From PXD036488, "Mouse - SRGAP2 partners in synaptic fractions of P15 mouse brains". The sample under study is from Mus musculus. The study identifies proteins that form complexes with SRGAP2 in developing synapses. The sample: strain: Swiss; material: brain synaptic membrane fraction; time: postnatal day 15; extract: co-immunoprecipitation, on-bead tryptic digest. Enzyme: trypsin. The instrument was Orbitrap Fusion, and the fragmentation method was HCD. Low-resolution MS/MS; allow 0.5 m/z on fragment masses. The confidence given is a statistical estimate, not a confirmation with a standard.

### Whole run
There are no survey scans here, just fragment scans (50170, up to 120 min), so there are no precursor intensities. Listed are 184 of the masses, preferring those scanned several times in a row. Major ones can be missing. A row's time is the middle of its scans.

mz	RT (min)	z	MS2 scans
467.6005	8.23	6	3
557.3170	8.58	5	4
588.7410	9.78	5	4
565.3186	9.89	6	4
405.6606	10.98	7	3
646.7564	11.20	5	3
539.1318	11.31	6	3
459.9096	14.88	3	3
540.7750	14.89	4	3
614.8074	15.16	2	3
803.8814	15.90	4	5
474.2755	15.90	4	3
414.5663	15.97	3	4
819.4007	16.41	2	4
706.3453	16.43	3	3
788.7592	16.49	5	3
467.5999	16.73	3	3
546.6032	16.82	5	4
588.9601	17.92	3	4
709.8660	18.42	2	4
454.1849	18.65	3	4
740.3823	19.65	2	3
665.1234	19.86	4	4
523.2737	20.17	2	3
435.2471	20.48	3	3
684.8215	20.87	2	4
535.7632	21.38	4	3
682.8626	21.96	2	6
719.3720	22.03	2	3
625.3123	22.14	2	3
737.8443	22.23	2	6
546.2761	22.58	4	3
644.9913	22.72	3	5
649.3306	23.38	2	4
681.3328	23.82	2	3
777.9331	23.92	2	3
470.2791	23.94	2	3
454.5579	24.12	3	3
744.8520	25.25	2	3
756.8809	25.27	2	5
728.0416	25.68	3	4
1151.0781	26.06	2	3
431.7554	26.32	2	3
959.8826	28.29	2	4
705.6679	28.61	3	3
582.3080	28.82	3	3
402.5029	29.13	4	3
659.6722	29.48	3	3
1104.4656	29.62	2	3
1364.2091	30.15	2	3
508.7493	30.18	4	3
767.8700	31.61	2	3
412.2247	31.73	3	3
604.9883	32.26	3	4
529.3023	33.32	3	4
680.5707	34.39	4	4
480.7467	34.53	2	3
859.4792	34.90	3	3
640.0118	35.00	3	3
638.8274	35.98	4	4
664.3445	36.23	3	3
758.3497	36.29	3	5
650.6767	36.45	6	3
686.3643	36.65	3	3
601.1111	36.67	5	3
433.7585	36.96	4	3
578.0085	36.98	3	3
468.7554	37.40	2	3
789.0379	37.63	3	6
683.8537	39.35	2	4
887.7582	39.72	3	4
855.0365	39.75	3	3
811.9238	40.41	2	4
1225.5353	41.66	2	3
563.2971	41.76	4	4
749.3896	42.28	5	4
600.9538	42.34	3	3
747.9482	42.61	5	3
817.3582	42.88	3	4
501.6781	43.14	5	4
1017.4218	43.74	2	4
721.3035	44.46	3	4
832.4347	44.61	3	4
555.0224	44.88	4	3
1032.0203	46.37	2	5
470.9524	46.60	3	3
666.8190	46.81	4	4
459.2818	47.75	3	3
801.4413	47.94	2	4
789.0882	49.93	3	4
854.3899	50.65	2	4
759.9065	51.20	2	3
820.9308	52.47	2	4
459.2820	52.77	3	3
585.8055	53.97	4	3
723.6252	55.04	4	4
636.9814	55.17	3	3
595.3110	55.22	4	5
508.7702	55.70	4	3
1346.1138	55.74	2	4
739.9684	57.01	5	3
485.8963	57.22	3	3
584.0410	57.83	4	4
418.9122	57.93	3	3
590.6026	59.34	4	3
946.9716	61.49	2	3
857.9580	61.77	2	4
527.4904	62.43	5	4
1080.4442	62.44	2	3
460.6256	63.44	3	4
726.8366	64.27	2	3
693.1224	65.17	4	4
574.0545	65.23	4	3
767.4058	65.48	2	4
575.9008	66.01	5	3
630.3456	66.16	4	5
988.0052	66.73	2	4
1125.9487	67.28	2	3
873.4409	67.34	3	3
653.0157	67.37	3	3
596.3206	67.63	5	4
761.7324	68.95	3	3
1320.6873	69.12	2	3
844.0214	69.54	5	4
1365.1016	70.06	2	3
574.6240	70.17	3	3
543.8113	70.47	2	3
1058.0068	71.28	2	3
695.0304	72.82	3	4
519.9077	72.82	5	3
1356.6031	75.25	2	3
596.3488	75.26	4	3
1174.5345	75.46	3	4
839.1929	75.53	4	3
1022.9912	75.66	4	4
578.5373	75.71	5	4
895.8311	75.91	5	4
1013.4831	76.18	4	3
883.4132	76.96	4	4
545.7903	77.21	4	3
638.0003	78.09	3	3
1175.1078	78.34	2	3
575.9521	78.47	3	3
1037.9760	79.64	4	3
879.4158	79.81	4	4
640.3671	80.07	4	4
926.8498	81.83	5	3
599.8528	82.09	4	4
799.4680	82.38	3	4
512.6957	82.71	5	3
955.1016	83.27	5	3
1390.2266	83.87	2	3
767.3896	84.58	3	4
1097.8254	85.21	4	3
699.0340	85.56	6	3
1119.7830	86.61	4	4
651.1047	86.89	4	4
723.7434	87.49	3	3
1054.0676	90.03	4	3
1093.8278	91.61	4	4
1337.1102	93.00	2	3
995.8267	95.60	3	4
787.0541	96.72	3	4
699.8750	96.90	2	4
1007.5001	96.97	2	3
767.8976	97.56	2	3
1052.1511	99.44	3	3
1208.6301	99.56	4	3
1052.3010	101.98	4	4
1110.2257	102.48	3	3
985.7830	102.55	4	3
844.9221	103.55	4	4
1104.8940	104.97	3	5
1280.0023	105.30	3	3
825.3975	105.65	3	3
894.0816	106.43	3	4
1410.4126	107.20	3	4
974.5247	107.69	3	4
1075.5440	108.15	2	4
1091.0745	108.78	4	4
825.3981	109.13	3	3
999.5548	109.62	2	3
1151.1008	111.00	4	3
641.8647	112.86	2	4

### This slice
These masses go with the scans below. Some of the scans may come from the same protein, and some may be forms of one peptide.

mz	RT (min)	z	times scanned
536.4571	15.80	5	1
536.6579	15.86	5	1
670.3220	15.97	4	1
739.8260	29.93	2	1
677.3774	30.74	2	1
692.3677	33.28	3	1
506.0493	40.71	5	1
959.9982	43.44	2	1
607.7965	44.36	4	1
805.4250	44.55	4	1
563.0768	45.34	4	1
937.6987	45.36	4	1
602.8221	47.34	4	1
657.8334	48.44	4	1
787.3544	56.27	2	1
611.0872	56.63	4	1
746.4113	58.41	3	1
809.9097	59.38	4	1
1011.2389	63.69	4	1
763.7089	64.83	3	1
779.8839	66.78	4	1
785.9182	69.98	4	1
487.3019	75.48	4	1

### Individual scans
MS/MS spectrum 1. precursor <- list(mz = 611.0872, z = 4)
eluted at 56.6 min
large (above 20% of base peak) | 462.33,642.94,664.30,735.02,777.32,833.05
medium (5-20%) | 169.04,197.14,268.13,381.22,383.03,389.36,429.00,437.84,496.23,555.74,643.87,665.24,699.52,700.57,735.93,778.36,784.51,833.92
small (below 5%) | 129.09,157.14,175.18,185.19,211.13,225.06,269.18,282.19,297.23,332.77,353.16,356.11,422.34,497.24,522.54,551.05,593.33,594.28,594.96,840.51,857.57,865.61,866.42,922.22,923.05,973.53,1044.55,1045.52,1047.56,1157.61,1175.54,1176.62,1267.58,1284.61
Sequence: SHSALPALPVAIPGSAETRLPNSR, 0.99
From: USP6 N-terminal-like protein (Usp6nl, Q80XC3)
Ions assigned:
mz,ion
422.34,y7^2
1284.61,y12
642.94,y12^2
429.00,y12^3
699.52,y13^2
735.02,y14^2
784.51,y15^2
833.05,y16^2
555.74,y16^3
225.06,b2
383.03,b4
496.23,b5
593.33,b6
297.23,b6^2
664.30,b7
332.77,b7^2
777.32,b8
389.36,b8^2
437.84,b9^2
973.53,b10
1044.55,b11
1157.61,b12
197.14,a2
497.24,b5+i
665.24,b7+i
778.36,b8+i
1045.52,b11+i

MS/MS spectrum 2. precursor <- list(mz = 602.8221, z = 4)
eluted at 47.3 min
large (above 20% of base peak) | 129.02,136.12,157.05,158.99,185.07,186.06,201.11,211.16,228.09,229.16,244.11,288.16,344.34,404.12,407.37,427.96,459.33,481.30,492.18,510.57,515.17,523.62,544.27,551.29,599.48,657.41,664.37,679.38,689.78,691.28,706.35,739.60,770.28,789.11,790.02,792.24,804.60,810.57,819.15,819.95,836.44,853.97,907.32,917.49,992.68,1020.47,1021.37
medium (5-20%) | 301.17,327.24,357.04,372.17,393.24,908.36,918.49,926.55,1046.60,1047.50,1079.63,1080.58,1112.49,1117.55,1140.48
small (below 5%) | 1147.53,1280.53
Sequence: not identified

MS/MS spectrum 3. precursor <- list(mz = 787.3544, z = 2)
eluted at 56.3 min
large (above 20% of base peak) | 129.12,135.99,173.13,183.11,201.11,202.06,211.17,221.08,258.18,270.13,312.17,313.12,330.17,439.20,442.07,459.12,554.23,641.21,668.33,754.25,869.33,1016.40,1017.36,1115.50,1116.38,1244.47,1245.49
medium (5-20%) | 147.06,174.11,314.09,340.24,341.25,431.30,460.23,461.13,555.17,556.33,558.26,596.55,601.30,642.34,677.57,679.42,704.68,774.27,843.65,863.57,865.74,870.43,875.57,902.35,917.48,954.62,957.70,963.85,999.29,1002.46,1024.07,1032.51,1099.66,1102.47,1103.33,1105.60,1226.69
Sequence: NSQEVFDLSDYEK, 0.99
From: Pleckstrin homology domain-containing family O member 1 (Plekho1, Q9JIY0)
Ions assigned:
mz,ion
147.06,y1
439.20,y3
554.23,y4
641.21,y5
754.25,y6
869.33,y7
1016.40,y8
1115.50,y9
1244.47,y10
202.06,b2
330.17,b3
459.12,b4
129.12,y1-H2O
312.17,b3-H2O
442.07,b4-NH3
1002.46,b9-H2O
558.26,b5 or y9^2
135.99,Y immonium
460.23,b4+i
555.17,y4+i
642.34,y5+i
870.43,y7+i
1017.36,y8+i
1116.38,y9+i
1245.49,y10+i

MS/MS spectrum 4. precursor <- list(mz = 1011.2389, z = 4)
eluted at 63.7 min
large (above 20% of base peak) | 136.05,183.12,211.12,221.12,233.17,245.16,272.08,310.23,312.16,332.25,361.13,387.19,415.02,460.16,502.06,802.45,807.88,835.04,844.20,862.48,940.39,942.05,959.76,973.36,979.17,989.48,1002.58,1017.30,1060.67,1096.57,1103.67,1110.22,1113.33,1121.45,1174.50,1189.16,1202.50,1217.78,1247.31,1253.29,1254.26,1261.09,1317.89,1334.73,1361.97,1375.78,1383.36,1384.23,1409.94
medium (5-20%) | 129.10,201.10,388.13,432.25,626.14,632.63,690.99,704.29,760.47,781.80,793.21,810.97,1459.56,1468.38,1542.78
Sequence: MSAAVEDASPPGYPYAGPSPSAHHYRNGEGLSVQESVLL with an M+1 precursor, 0.90
From: USP6 N-terminal-like protein (Usp6nl, Q80XC3)
Ions assigned:
mz,ion
245.16,y2
1189.16,y22^2
793.21,y22^3
1217.78,y23^2
1253.29,y24^2
1334.73,y25^2
1383.36,y26^2
1060.67,y30^3
361.13,b4
460.16,b5
704.29,b7
862.48,b9
973.36,b20^2
1017.30,b21^2
1121.45,b23^2
201.10,b2-H2O
136.05,Y immonium

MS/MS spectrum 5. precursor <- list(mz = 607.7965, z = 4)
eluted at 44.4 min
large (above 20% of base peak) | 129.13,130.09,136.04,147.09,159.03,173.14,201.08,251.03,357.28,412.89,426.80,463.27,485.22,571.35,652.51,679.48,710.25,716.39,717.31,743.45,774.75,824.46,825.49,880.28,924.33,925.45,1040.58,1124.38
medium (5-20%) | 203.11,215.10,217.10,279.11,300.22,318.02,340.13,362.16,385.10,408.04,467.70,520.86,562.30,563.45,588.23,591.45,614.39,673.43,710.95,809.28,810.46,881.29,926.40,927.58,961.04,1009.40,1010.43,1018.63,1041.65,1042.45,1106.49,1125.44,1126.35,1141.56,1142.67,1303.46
Sequence: AEWRSSYEDYTDTPLEKPLK, 0.99
From: Bromodomain-containing protein 9 (Brd9, Q3UQU0)
Ions assigned:
mz,ion
147.09,y1
357.28,y3
485.22,y4
614.39,y5
824.46,y7
412.89,y7^2
925.45,y8
463.27,y8^2
1040.58,y9
520.86,y9^2
571.35,y10^2
710.25,y12^2
774.75,y13^2
201.08,b2
717.31,b6
880.28,b7
1009.40,b8
1124.38,b9
129.13,y1-H2O
1106.49,b9-H2O
173.14,a2
743.45,b12-H2O^2 or y18^3
1141.56,y10 or b19^2
136.04,Y immonium
159.03,W immonium
825.49,y7+i
881.29,b7+i
926.40,y8+i
1010.43,b8+i
1041.65,y9+i
1125.44,b9+i

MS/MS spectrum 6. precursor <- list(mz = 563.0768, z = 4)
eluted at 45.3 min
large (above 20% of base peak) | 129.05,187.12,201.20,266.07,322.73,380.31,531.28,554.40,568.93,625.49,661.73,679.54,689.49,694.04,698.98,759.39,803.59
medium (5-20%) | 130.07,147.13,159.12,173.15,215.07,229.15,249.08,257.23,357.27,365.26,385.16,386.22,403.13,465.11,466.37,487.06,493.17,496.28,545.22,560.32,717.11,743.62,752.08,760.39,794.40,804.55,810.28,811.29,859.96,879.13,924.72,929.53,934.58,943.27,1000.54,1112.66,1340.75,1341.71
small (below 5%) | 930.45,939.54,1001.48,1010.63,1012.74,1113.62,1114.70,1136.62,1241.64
Sequence: HQVQLLGRGFIAGIDLKQQK, 0.99
From: Probable ATP-dependent RNA helicase DDX23 (Ddx23, D3Z0M9)
Ions assigned:
mz,ion
147.13,y1
403.13,y3
531.28,y4
322.73,y5^2
759.39,y6
380.31,y6^2
929.53,y8
1000.54,y9
879.13,y16^2
943.27,y17^2
266.07,b2
365.26,b3
493.17,b4
1136.62,b10
568.93,b10^2
625.49,b11^2
689.49,b13^2
803.59,b15^2
859.96,b16^2
129.05,y1-H2O
385.16,y3-H2O
386.22,y3-NH3
249.08,b2-NH3
794.40,b15-H2O^2
760.39,y6+i
930.45,y8+i
1001.48,y9+i

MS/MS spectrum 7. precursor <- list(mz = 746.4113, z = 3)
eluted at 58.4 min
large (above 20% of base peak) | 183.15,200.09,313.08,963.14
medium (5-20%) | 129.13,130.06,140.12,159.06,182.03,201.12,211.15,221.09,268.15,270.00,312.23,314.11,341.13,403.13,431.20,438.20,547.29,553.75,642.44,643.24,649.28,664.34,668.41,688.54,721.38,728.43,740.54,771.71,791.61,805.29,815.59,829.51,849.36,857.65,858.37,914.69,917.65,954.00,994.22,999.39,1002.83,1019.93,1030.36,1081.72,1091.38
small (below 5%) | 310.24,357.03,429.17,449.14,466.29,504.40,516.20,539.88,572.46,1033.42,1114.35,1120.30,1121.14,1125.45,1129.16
Sequence: QAIPIGLQNRDIIGVAETGSGK, 0.90
From: Probable ATP-dependent RNA helicase DDX23 (Ddx23, D3Z0M9)
Ions assigned:
mz,ion
449.14,y5
649.28,y7
805.29,y9
516.20,y11^2
829.51,y16^2
857.65,y17^2
914.69,y18^2
963.14,y19^2
1019.93,y20^2
200.09,b2
313.08,b3
129.13,y1-H2O
431.20,y5-H2O
182.03,b2-H2O
849.36,y17-NH3^2 or y17-H2O^2
740.54,p-H2O^3

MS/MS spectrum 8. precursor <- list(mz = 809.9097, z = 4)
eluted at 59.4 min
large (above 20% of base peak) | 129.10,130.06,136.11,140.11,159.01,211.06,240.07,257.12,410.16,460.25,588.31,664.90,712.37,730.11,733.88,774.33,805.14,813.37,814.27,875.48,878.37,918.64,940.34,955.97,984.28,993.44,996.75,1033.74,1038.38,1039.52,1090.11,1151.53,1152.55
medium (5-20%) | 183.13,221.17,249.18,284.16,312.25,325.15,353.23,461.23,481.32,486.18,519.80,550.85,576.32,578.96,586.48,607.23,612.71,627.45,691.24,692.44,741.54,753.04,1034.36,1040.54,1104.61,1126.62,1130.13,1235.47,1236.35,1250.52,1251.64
Sequence: QQIGAQEGGPFRAPSVETMVLYTGEKPSEK with an M+2 precursor, 0.90
From: Large ribosomal subunit protein bL32m (Mrpl32, Q9DCI9)
Ions assigned:
mz,ion
460.25,y4
588.31,y5
774.33,y7
875.48,y8
1038.38,y9
519.80,y9^2
1151.53,y10
576.32,y10^2
955.97,y27^3
257.12,b2
130.06,y1-NH3
240.07,b2-NH3
353.23,b3-NH3
410.16,b4-NH3
918.64,b18-H2O^2
1090.11,b21-H2O^2
129.10,y1-H2O or b2^2
993.44,b19^2 or y28^3
1250.52,y11 or b24-H2O^2
805.14,p-H2O^4
136.11,Y immonium
461.23,y4+i
1039.52,y9+i
1152.55,y10+i

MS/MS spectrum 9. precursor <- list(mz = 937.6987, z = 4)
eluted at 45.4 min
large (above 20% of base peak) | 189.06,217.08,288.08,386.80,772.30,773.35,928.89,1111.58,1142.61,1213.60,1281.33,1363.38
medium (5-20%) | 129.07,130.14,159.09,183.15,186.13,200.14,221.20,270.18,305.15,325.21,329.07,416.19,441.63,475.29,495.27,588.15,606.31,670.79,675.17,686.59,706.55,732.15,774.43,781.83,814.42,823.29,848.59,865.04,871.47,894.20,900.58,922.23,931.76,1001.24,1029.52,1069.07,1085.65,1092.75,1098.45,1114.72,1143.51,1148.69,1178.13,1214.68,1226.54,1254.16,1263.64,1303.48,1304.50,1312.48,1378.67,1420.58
Sequence: SEAQGPVQILTVGQSDHDKDAGETAAGGGAQPSGQDLR, 0.90
From: Tubby protein (Tub, P50586)
Ions assigned:
mz,ion
588.15,y5
675.17,y6
772.30,y7
386.80,y7^2
900.58,y8
1085.65,y11
1142.61,y12
1213.60,y13
1001.24,y21^2
1312.48,y27^2
1363.38,y28^2
1092.75,y33^3
1178.13,y36^3
217.08,b2
416.19,b4
189.06,a2
270.18,y2-H2O or b3-H2O
288.08,y2 or b3
1303.48,b26^2 or y27-H2O^2
773.35,y7+i
1143.51,y12+i
1214.68,y13+i

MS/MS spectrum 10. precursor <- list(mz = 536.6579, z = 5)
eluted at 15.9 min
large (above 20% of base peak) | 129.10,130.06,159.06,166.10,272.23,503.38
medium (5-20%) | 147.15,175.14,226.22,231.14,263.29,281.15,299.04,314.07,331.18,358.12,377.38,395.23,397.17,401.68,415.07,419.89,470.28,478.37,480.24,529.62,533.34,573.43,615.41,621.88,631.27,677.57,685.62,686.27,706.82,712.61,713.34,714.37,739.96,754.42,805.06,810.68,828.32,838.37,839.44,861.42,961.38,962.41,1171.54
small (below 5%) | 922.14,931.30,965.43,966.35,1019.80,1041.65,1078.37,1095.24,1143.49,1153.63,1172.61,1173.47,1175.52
Sequence: SNRWSWGSPLHGSSSIHSGDPDRR with an M+1 precursor, 0.99
From: Ensconsin (Map7, O88735)
Ions assigned:
mz,ion
175.14,y1
331.18,y2
166.10,y2^2
272.23,y4^2
401.68,y7^2
470.28,y8^2
686.27,y13^2
754.42,y14^2
503.38,y14^3
573.43,y16^3
931.30,y18^2
358.12,b3
631.27,b5
961.38,b8
529.62,b9^2
1171.54,b10
805.06,b15-H2O^2
861.42,b16-H2O^2
1143.49,a10
712.61,y20^3 or b20^3
159.06,W immonium
962.41,b8+i
1172.61,b10+i

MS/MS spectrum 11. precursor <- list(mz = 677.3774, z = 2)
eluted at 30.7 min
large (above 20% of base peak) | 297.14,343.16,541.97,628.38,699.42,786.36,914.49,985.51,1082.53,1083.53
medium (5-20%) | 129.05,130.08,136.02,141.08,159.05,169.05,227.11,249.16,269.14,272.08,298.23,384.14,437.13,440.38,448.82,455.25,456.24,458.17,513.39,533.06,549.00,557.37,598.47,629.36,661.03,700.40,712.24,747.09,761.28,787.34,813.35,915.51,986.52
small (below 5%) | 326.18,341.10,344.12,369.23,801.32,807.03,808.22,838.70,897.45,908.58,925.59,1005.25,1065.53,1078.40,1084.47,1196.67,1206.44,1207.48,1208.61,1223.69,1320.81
Sequence: SALPAQSAATLPAR, 0.99
From: Spectrin beta chain, non-erythrocytic 1 (Sptbn1, Q62261)
Ions assigned:
mz,ion
343.16,y3
456.24,y4
557.37,y5
628.38,y6
699.42,y7
786.36,y8
914.49,y9
985.51,y10
1082.53,y11
541.97,y11^2
598.47,y12^2
159.05,b2
272.08,b3
369.23,b4
440.38,b5
326.18,y3-NH3
897.45,y9-NH3
448.82,y9-H2O^2
1065.53,y11-NH3
141.08,b2-H2O
629.36,y6+i
700.40,y7+i
787.34,y8+i
915.51,y9+i
986.52,y10+i
1083.53,y11+i

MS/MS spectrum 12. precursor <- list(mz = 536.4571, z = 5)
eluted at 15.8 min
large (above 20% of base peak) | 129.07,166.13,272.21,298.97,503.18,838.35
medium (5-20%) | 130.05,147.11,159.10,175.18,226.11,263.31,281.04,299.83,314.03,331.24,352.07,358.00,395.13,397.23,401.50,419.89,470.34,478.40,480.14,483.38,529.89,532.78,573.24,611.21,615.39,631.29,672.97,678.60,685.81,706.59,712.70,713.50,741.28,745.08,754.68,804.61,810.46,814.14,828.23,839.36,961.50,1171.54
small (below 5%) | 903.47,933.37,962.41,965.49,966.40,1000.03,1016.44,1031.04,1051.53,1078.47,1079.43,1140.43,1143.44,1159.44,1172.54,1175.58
Sequence: SNRWSWGSPLHGSSSIHSGDPDRR, 0.99
From: Ensconsin (Map7, O88735)
Ions assigned:
mz,ion
175.18,y1
331.24,y2
166.13,y2^2
272.21,y4^2
470.34,y8^2
685.81,y13^2
754.68,y14^2
503.18,y14^3
631.29,b5
961.50,b8
529.89,b9^2
1171.54,b10
814.14,b15^2
933.37,a8
712.70,y20^3 or b20^3
159.10,W immonium
962.41,b8+i
1172.54,b10+i

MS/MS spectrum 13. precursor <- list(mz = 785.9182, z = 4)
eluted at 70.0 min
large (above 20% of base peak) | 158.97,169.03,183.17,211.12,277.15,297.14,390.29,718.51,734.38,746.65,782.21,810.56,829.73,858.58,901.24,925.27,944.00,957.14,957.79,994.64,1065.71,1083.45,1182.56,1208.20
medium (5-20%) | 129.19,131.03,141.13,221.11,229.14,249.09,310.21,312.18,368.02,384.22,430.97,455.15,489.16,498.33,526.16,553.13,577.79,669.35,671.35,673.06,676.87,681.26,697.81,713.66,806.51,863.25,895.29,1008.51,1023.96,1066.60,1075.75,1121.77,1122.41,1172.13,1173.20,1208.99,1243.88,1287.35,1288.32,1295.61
Sequence: SALPAQSAATLPARTLETPAAQMEGFLNRK, 0.99
From: Spectrin beta chain, non-erythrocytic 1 (Sptbn1, Q62261)
Ions assigned:
mz,ion
734.38,y6
863.25,y7
782.21,y21^3
1208.20,y22^2
1243.88,y23^2
829.73,y23^3
1287.35,y24^2
858.58,y24^3
901.24,y25^3
957.14,y27^3
158.97,b2
718.51,b15^2
131.03,a2

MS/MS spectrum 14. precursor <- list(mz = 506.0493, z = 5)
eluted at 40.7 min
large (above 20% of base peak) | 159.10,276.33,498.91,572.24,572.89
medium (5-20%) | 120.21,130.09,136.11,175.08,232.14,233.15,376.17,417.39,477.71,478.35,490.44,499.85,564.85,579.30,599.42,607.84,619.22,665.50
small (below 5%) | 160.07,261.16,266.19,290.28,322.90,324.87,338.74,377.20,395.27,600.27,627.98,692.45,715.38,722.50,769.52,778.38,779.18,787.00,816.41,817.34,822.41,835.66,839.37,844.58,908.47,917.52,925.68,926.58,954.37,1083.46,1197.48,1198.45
Sequence: HKELAPYDENWFYTRAASTAR, 0.99
From: Small ribosomal subunit protein eS19 (Rps19, Q9CZX8)
Ions assigned:
mz,ion
175.08,y1
417.39,y8^2
498.91,y9^2
572.24,y10^2
665.50,y11^2
722.50,y12^2
787.00,y13^2
844.58,y14^2
266.19,b2
395.27,b3
579.30,b5
290.28,b5^2
338.74,b6^2
839.37,b7
954.37,b8
477.71,b8^2
1083.46,b9
1197.48,b10
599.42,b10^2
692.45,b11^2
715.38,y7-NH3
816.41,y8-NH3
822.41,b7-NH3
120.21,F immonium
136.11,Y immonium
159.10,W immonium
817.34,y8-NH3+i
1198.45,b10+i

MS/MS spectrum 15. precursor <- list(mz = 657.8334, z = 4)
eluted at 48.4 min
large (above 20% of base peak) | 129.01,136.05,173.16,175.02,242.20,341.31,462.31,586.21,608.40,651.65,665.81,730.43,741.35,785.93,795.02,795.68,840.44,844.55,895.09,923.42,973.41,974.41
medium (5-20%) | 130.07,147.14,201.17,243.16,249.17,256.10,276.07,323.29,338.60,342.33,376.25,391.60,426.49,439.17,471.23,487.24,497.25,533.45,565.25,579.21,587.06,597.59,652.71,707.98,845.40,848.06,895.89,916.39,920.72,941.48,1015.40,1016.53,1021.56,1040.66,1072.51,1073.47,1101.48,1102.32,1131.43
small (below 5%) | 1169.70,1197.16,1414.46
Sequence: NRILDEVTVEEDSYLAHPTRDR, 0.99
From: Pleckstrin homology domain-containing family O member 1 (Plekho1, Q9JIY0)
Ions assigned:
mz,ion
175.02,y1
608.40,y10^2
665.81,y11^2
730.43,y12^2
795.02,y13^2
844.55,y14^2
895.09,y15^2
497.25,b4
249.17,b4^2
741.35,b6
840.44,b7
941.48,b8
471.23,b8^2
1040.66,b9
1169.70,b10
785.93,y13-H2O^2
923.42,b8-H2O
136.05,Y immonium

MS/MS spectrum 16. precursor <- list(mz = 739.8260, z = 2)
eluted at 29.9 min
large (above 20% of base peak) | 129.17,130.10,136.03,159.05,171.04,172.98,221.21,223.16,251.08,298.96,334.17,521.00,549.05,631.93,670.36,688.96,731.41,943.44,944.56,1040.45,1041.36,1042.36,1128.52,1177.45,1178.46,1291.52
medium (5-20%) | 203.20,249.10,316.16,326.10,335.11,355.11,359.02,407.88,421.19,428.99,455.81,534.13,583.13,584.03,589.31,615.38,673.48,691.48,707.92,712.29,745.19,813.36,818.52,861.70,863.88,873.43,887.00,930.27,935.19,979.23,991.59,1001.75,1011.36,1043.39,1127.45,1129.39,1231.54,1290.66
Sequence: YSTSPASSDYSWK, 0.90
From: Tetratricopeptide repeat protein 14 (Ttc14, Q9CSP9)
Ions assigned:
mz,ion
583.13,y4
943.44,y8
1040.45,y9
521.00,y9^2
1127.45,y10
251.08,b2
129.17,y1-H2O
316.16,y2-NH3
334.17,b3-H2O
421.19,b4-H2O
589.31,b6-H2O
1041.36,b10-H2O
1128.52,b11-H2O
223.16,a2
159.05,W immonium
1042.36,b10-H2O+i
1129.39,b11-H2O+i

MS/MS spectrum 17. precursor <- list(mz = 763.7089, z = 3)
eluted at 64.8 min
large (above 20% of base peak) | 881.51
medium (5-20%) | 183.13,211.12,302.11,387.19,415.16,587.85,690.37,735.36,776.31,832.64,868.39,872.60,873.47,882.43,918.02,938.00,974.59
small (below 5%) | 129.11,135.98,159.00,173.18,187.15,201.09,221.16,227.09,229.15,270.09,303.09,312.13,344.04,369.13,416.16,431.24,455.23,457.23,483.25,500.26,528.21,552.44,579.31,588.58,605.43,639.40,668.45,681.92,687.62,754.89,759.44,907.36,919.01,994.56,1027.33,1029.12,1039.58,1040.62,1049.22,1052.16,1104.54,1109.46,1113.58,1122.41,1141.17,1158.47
Sequence: ADDLLPLGDQTQDGDFGSRLR, 0.99
From: U4/U6.U5 tri-snRNP-associated protein 1 (Sart1, Q9Z315)
Ions assigned:
mz,ion
735.36,y6
907.36,y8
690.37,y12^2
776.31,y14^2
881.51,y16^2
938.00,y17^2
994.56,y18^2
1052.16,y19^2
187.15,b2
302.11,b3
415.16,b4
528.21,b5
159.00,a2
387.19,a4
500.26,a5
416.16,b4+i

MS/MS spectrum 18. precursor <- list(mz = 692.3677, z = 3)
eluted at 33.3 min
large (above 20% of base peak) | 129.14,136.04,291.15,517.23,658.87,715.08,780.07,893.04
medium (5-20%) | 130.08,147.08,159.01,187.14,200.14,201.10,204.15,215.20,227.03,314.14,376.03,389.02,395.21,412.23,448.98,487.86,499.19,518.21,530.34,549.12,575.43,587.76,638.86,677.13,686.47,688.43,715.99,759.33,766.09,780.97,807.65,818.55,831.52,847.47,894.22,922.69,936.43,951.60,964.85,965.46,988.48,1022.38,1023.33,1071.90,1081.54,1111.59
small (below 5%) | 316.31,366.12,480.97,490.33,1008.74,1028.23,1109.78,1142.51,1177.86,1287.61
Sequence: RVREAQSFISAAIEPESGK, 0.99
From: Splicing regulatory glutamine/lysine-rich protein 1 (Srek1, Q8BZX4)
Ions assigned:
mz,ion
147.08,y1
204.15,y2
291.15,y3
517.23,y5
759.33,y7
988.48,y10
412.23,b3
487.86,b8^2
587.76,b10^2
658.87,b12^2
780.07,b14^2
893.04,b16^2
936.43,b17^2
965.46,b18^2
187.14,y2-NH3
499.19,y5-H2O
395.21,b3-NH3
129.14,a1
686.47,p-H2O^3
518.21,y5+i

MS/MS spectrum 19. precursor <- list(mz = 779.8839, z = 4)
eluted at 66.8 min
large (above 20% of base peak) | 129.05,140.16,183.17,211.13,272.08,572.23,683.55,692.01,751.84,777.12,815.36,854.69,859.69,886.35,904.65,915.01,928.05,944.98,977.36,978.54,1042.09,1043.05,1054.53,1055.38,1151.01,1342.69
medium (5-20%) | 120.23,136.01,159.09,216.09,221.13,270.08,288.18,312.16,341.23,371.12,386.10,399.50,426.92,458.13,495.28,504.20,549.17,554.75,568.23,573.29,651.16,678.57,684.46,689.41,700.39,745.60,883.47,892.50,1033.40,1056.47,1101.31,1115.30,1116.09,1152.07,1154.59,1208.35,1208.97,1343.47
Sequence: FVRMAGDETQPTRFAFVEFADQNSVPR with an M+1 precursor, 0.99
From: Splicing regulatory glutamine/lysine-rich protein 1 (Srek1, Q8BZX4)
Ions assigned:
mz,ion
272.08,y2
371.12,y3
458.13,y4
572.23,y5
700.39,y6
815.36,y7
886.35,y8
1033.40,y9
504.20,b9^2
568.23,b10^2
745.60,b13^2
928.05,b16^2
977.36,b17^2
1042.09,b18^2
1151.01,b20^2
1208.97,b21^2
386.10,b3-NH3

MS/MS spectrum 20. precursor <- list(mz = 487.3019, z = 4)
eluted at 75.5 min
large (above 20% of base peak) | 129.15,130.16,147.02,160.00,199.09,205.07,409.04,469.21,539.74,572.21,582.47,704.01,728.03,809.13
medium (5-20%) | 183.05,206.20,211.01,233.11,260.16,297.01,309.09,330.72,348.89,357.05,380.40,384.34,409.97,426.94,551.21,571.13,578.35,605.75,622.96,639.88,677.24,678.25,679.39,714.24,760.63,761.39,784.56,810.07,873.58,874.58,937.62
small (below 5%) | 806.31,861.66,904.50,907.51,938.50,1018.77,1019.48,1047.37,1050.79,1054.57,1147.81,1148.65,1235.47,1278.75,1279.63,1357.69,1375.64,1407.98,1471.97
Sequence: MTPPIKDLLPRLTPILK, 0.99
From: Splicing factor 3B subunit 1 (Sf3b1, Q99NB9)
Ions assigned:
mz,ion
147.02,y1
260.16,y2
571.13,y5
937.62,y8
469.21,y8^2
1050.79,y9
582.47,y10^2
1278.75,y11
639.88,y11^2
704.01,y12^2
760.63,y13^2
809.13,y14^2
539.74,y14^3
572.21,y15^3
605.75,y16^3
233.11,b2
1375.64,b12
129.15,y1-H2O
409.04,b4-H2O
622.96,b11-H2O^2
1357.69,b12-H2O
679.39,b12-H2O^2
205.07,a2
426.94,y11^3 or b4
938.50,y8+i
1279.63,y11+i

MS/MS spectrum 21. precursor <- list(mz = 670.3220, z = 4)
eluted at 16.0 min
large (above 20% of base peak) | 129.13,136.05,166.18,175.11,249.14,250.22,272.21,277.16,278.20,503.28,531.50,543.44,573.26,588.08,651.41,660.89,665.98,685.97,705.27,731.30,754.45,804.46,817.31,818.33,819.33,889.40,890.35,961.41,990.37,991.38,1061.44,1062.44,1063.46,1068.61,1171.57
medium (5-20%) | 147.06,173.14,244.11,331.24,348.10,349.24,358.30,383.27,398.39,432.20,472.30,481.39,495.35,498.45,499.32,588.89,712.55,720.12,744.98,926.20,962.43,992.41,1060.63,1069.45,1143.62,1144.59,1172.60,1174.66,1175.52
The same neutral mass as scan 12, in a different charge state and at about the same time. Recurring here: that scan's b10, y1, y2, y2^2, y4^2, y13^2, y14^2 and y14^3.
Sequence: SNRWSWGSPLHGSSSIHSGDPDRR, 0.90
From: Ensconsin (Map7, O88735)
Ions assigned:
mz,ion
175.11,y1
331.24,y2
166.18,y2^2
543.44,y4
272.21,y4^2
685.97,y13^2
754.45,y14^2
503.28,y14^3
712.55,y20^3
817.31,b6
961.41,b8
481.39,b8^2
1171.57,b10
1174.66,b22^2
1143.62,a10
358.30,b3 or y6^2
665.98,p-H2O^4
962.43,b8+i
1172.60,b10+i

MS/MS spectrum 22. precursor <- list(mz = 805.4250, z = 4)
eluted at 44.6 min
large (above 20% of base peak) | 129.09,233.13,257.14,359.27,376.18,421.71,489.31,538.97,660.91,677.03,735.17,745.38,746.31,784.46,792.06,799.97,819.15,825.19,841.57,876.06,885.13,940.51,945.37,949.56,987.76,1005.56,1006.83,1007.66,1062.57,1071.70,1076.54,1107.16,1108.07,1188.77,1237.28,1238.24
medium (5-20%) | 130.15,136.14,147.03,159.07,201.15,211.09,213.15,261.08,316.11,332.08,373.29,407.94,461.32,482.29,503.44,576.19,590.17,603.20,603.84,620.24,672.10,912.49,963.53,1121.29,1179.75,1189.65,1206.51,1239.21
Sequence: KKPDYLPYAEDESVDDLAQQKPRSILAK with an M+1 precursor, 0.99
From: U4/U6.U5 tri-snRNP-associated protein 1 (Sart1, Q9Z315)
Ions assigned:
mz,ion
147.03,y1
784.46,y7
912.49,y8
677.03,y12^2
792.06,y14^2
841.57,y15^2
885.13,y16^2
949.56,y17^2
1006.83,y18^2
1071.70,y19^2
1107.16,y20^2
1188.77,y21^2
1237.28,y22^2
825.19,y22^3
257.14,b2
745.38,b6
373.29,b6^2
421.71,b7^2
1005.56,b8
503.44,b8^2
1076.54,b9
538.97,b9^2
603.20,b10^2
660.91,b11^2
201.15,y2-NH3
1179.75,y21-H2O^2
129.09,y1-H2O or b2^2
876.06,b15^2 or y16-H2O^2
136.14,Y immonium
746.31,b6+i

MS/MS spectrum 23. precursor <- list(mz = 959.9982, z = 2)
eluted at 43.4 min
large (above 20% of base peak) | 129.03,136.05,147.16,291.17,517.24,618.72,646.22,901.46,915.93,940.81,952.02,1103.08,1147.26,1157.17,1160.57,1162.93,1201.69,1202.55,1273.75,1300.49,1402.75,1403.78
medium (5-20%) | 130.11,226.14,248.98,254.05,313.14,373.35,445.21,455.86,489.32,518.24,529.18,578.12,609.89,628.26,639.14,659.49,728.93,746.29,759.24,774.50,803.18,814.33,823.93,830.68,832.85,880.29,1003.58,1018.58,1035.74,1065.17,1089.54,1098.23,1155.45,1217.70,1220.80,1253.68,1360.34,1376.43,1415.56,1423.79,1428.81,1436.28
Compared with scan 18, this peptide measures about 156.10 Da lighter. The peaks in common include that scan's y1, y3, y5 and y7.
Sequence: VREAQSFISAAIEPESGK, 0.99
From: Splicing regulatory glutamine/lysine-rich protein 1 (Srek1, Q8BZX4)
Ions assigned:
mz,ion
147.16,y1
291.17,y3
517.24,y5
646.22,y6
759.24,y7
901.46,y9
1018.58,b9
1089.54,b10
1160.57,b11
1273.75,b12
1402.75,b13
129.03,y1-H2O
628.26,y6-H2O
518.24,y5+i

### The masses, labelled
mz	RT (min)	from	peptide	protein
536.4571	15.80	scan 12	SNRWSWGSPLHGSSSIHSGDPDRR	Map7
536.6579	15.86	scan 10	SNRWSWGSPLHGSSSIHSGDPDRR with an M+1 precursor	Map7
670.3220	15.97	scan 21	SNRWSWGSPLHGSSSIHSGDPDRR	Map7
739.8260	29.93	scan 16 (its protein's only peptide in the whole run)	YSTSPASSDYSWK	Ttc14 (rests on one peptide)
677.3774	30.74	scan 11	SALPAQSAATLPAR	Sptbn1
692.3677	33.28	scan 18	RVREAQSFISAAIEPESGK	Srek1
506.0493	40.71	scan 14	HKELAPYDENWFYTRAASTAR	Rps19
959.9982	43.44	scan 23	VREAQSFISAAIEPESGK	Srek1
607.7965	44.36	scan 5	AEWRSSYEDYTDTPLEKPLK	Brd9
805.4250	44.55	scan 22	KKPDYLPYAEDESVDDLAQQKPRSILAK with an M+1 precursor	Sart1
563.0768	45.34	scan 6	HQVQLLGRGFIAGIDLKQQK	Ddx23
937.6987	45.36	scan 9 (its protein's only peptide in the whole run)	SEAQGPVQILTVGQSDHDKDAGETAAGGGAQPSGQDLR	Tub (rests on one peptide)
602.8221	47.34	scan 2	unassigned	-
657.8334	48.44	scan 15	NRILDEVTVEEDSYLAHPTRDR	Plekho1
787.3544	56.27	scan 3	NSQEVFDLSDYEK	Plekho1
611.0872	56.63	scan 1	SHSALPALPVAIPGSAETRLPNSR	Usp6nl
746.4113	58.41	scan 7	QAIPIGLQNRDIIGVAETGSGK	Ddx23
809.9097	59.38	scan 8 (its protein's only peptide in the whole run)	QQIGAQEGGPFRAPSVETMVLYTGEKPSEK with an M+2 precursor	Mrpl32 (rests on one peptide)
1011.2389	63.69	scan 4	MSAAVEDASPPGYPYAGPSPSAHHYRNGEGLSVQESVLL with an M+1 precursor	Usp6nl
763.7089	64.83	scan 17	ADDLLPLGDQTQDGDFGSRLR	Sart1
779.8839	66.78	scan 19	FVRMAGDETQPTRFAFVEFADQNSVPR with an M+1 precursor	Srek1
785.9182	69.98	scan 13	SALPAQSAATLPARTLETPAAQMEGFLNRK	Sptbn1
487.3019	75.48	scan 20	MTPPIKDLLPRLTPILK	Sf3b1

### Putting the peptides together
- Scans 1 and 4: 2 peptides of USP6 N-terminal-like protein (Usp6nl, Q80XC3). These scans cover residues 506-529 and 781-819 of its 819 residues.
- Scans 3 and 15: 2 peptides of Pleckstrin homology domain-containing family O member 1 (Plekho1, Q9JIY0). These scans cover residues 64-76 and 135-156 of its 408 residues.
- Scans 6 and 7: 2 peptides of Probable ATP-dependent RNA helicase DDX23 (Ddx23, D3Z0M9). These scans cover residues 293-312 and 419-440 of its 819 residues.
- Scans 11 and 13: 2 peptides of Spectrin beta chain, non-erythrocytic 1 (Sptbn1, Q62261). These scans cover residues 2177-2206 of its 2363 residues.
- Scans 17 and 22: 2 peptides of U4/U6.U5 tri-snRNP-associated protein 1 (Sart1, Q9Z315). These scans cover residues 309-336 and 420-440 of its 806 residues.
- Scans 18, 19 and 23: 3 peptides of Splicing regulatory glutamine/lysine-rich protein 1 (Srek1, Q8BZX4). These scans cover residues 98-124 and 168-186 of its 494 residues.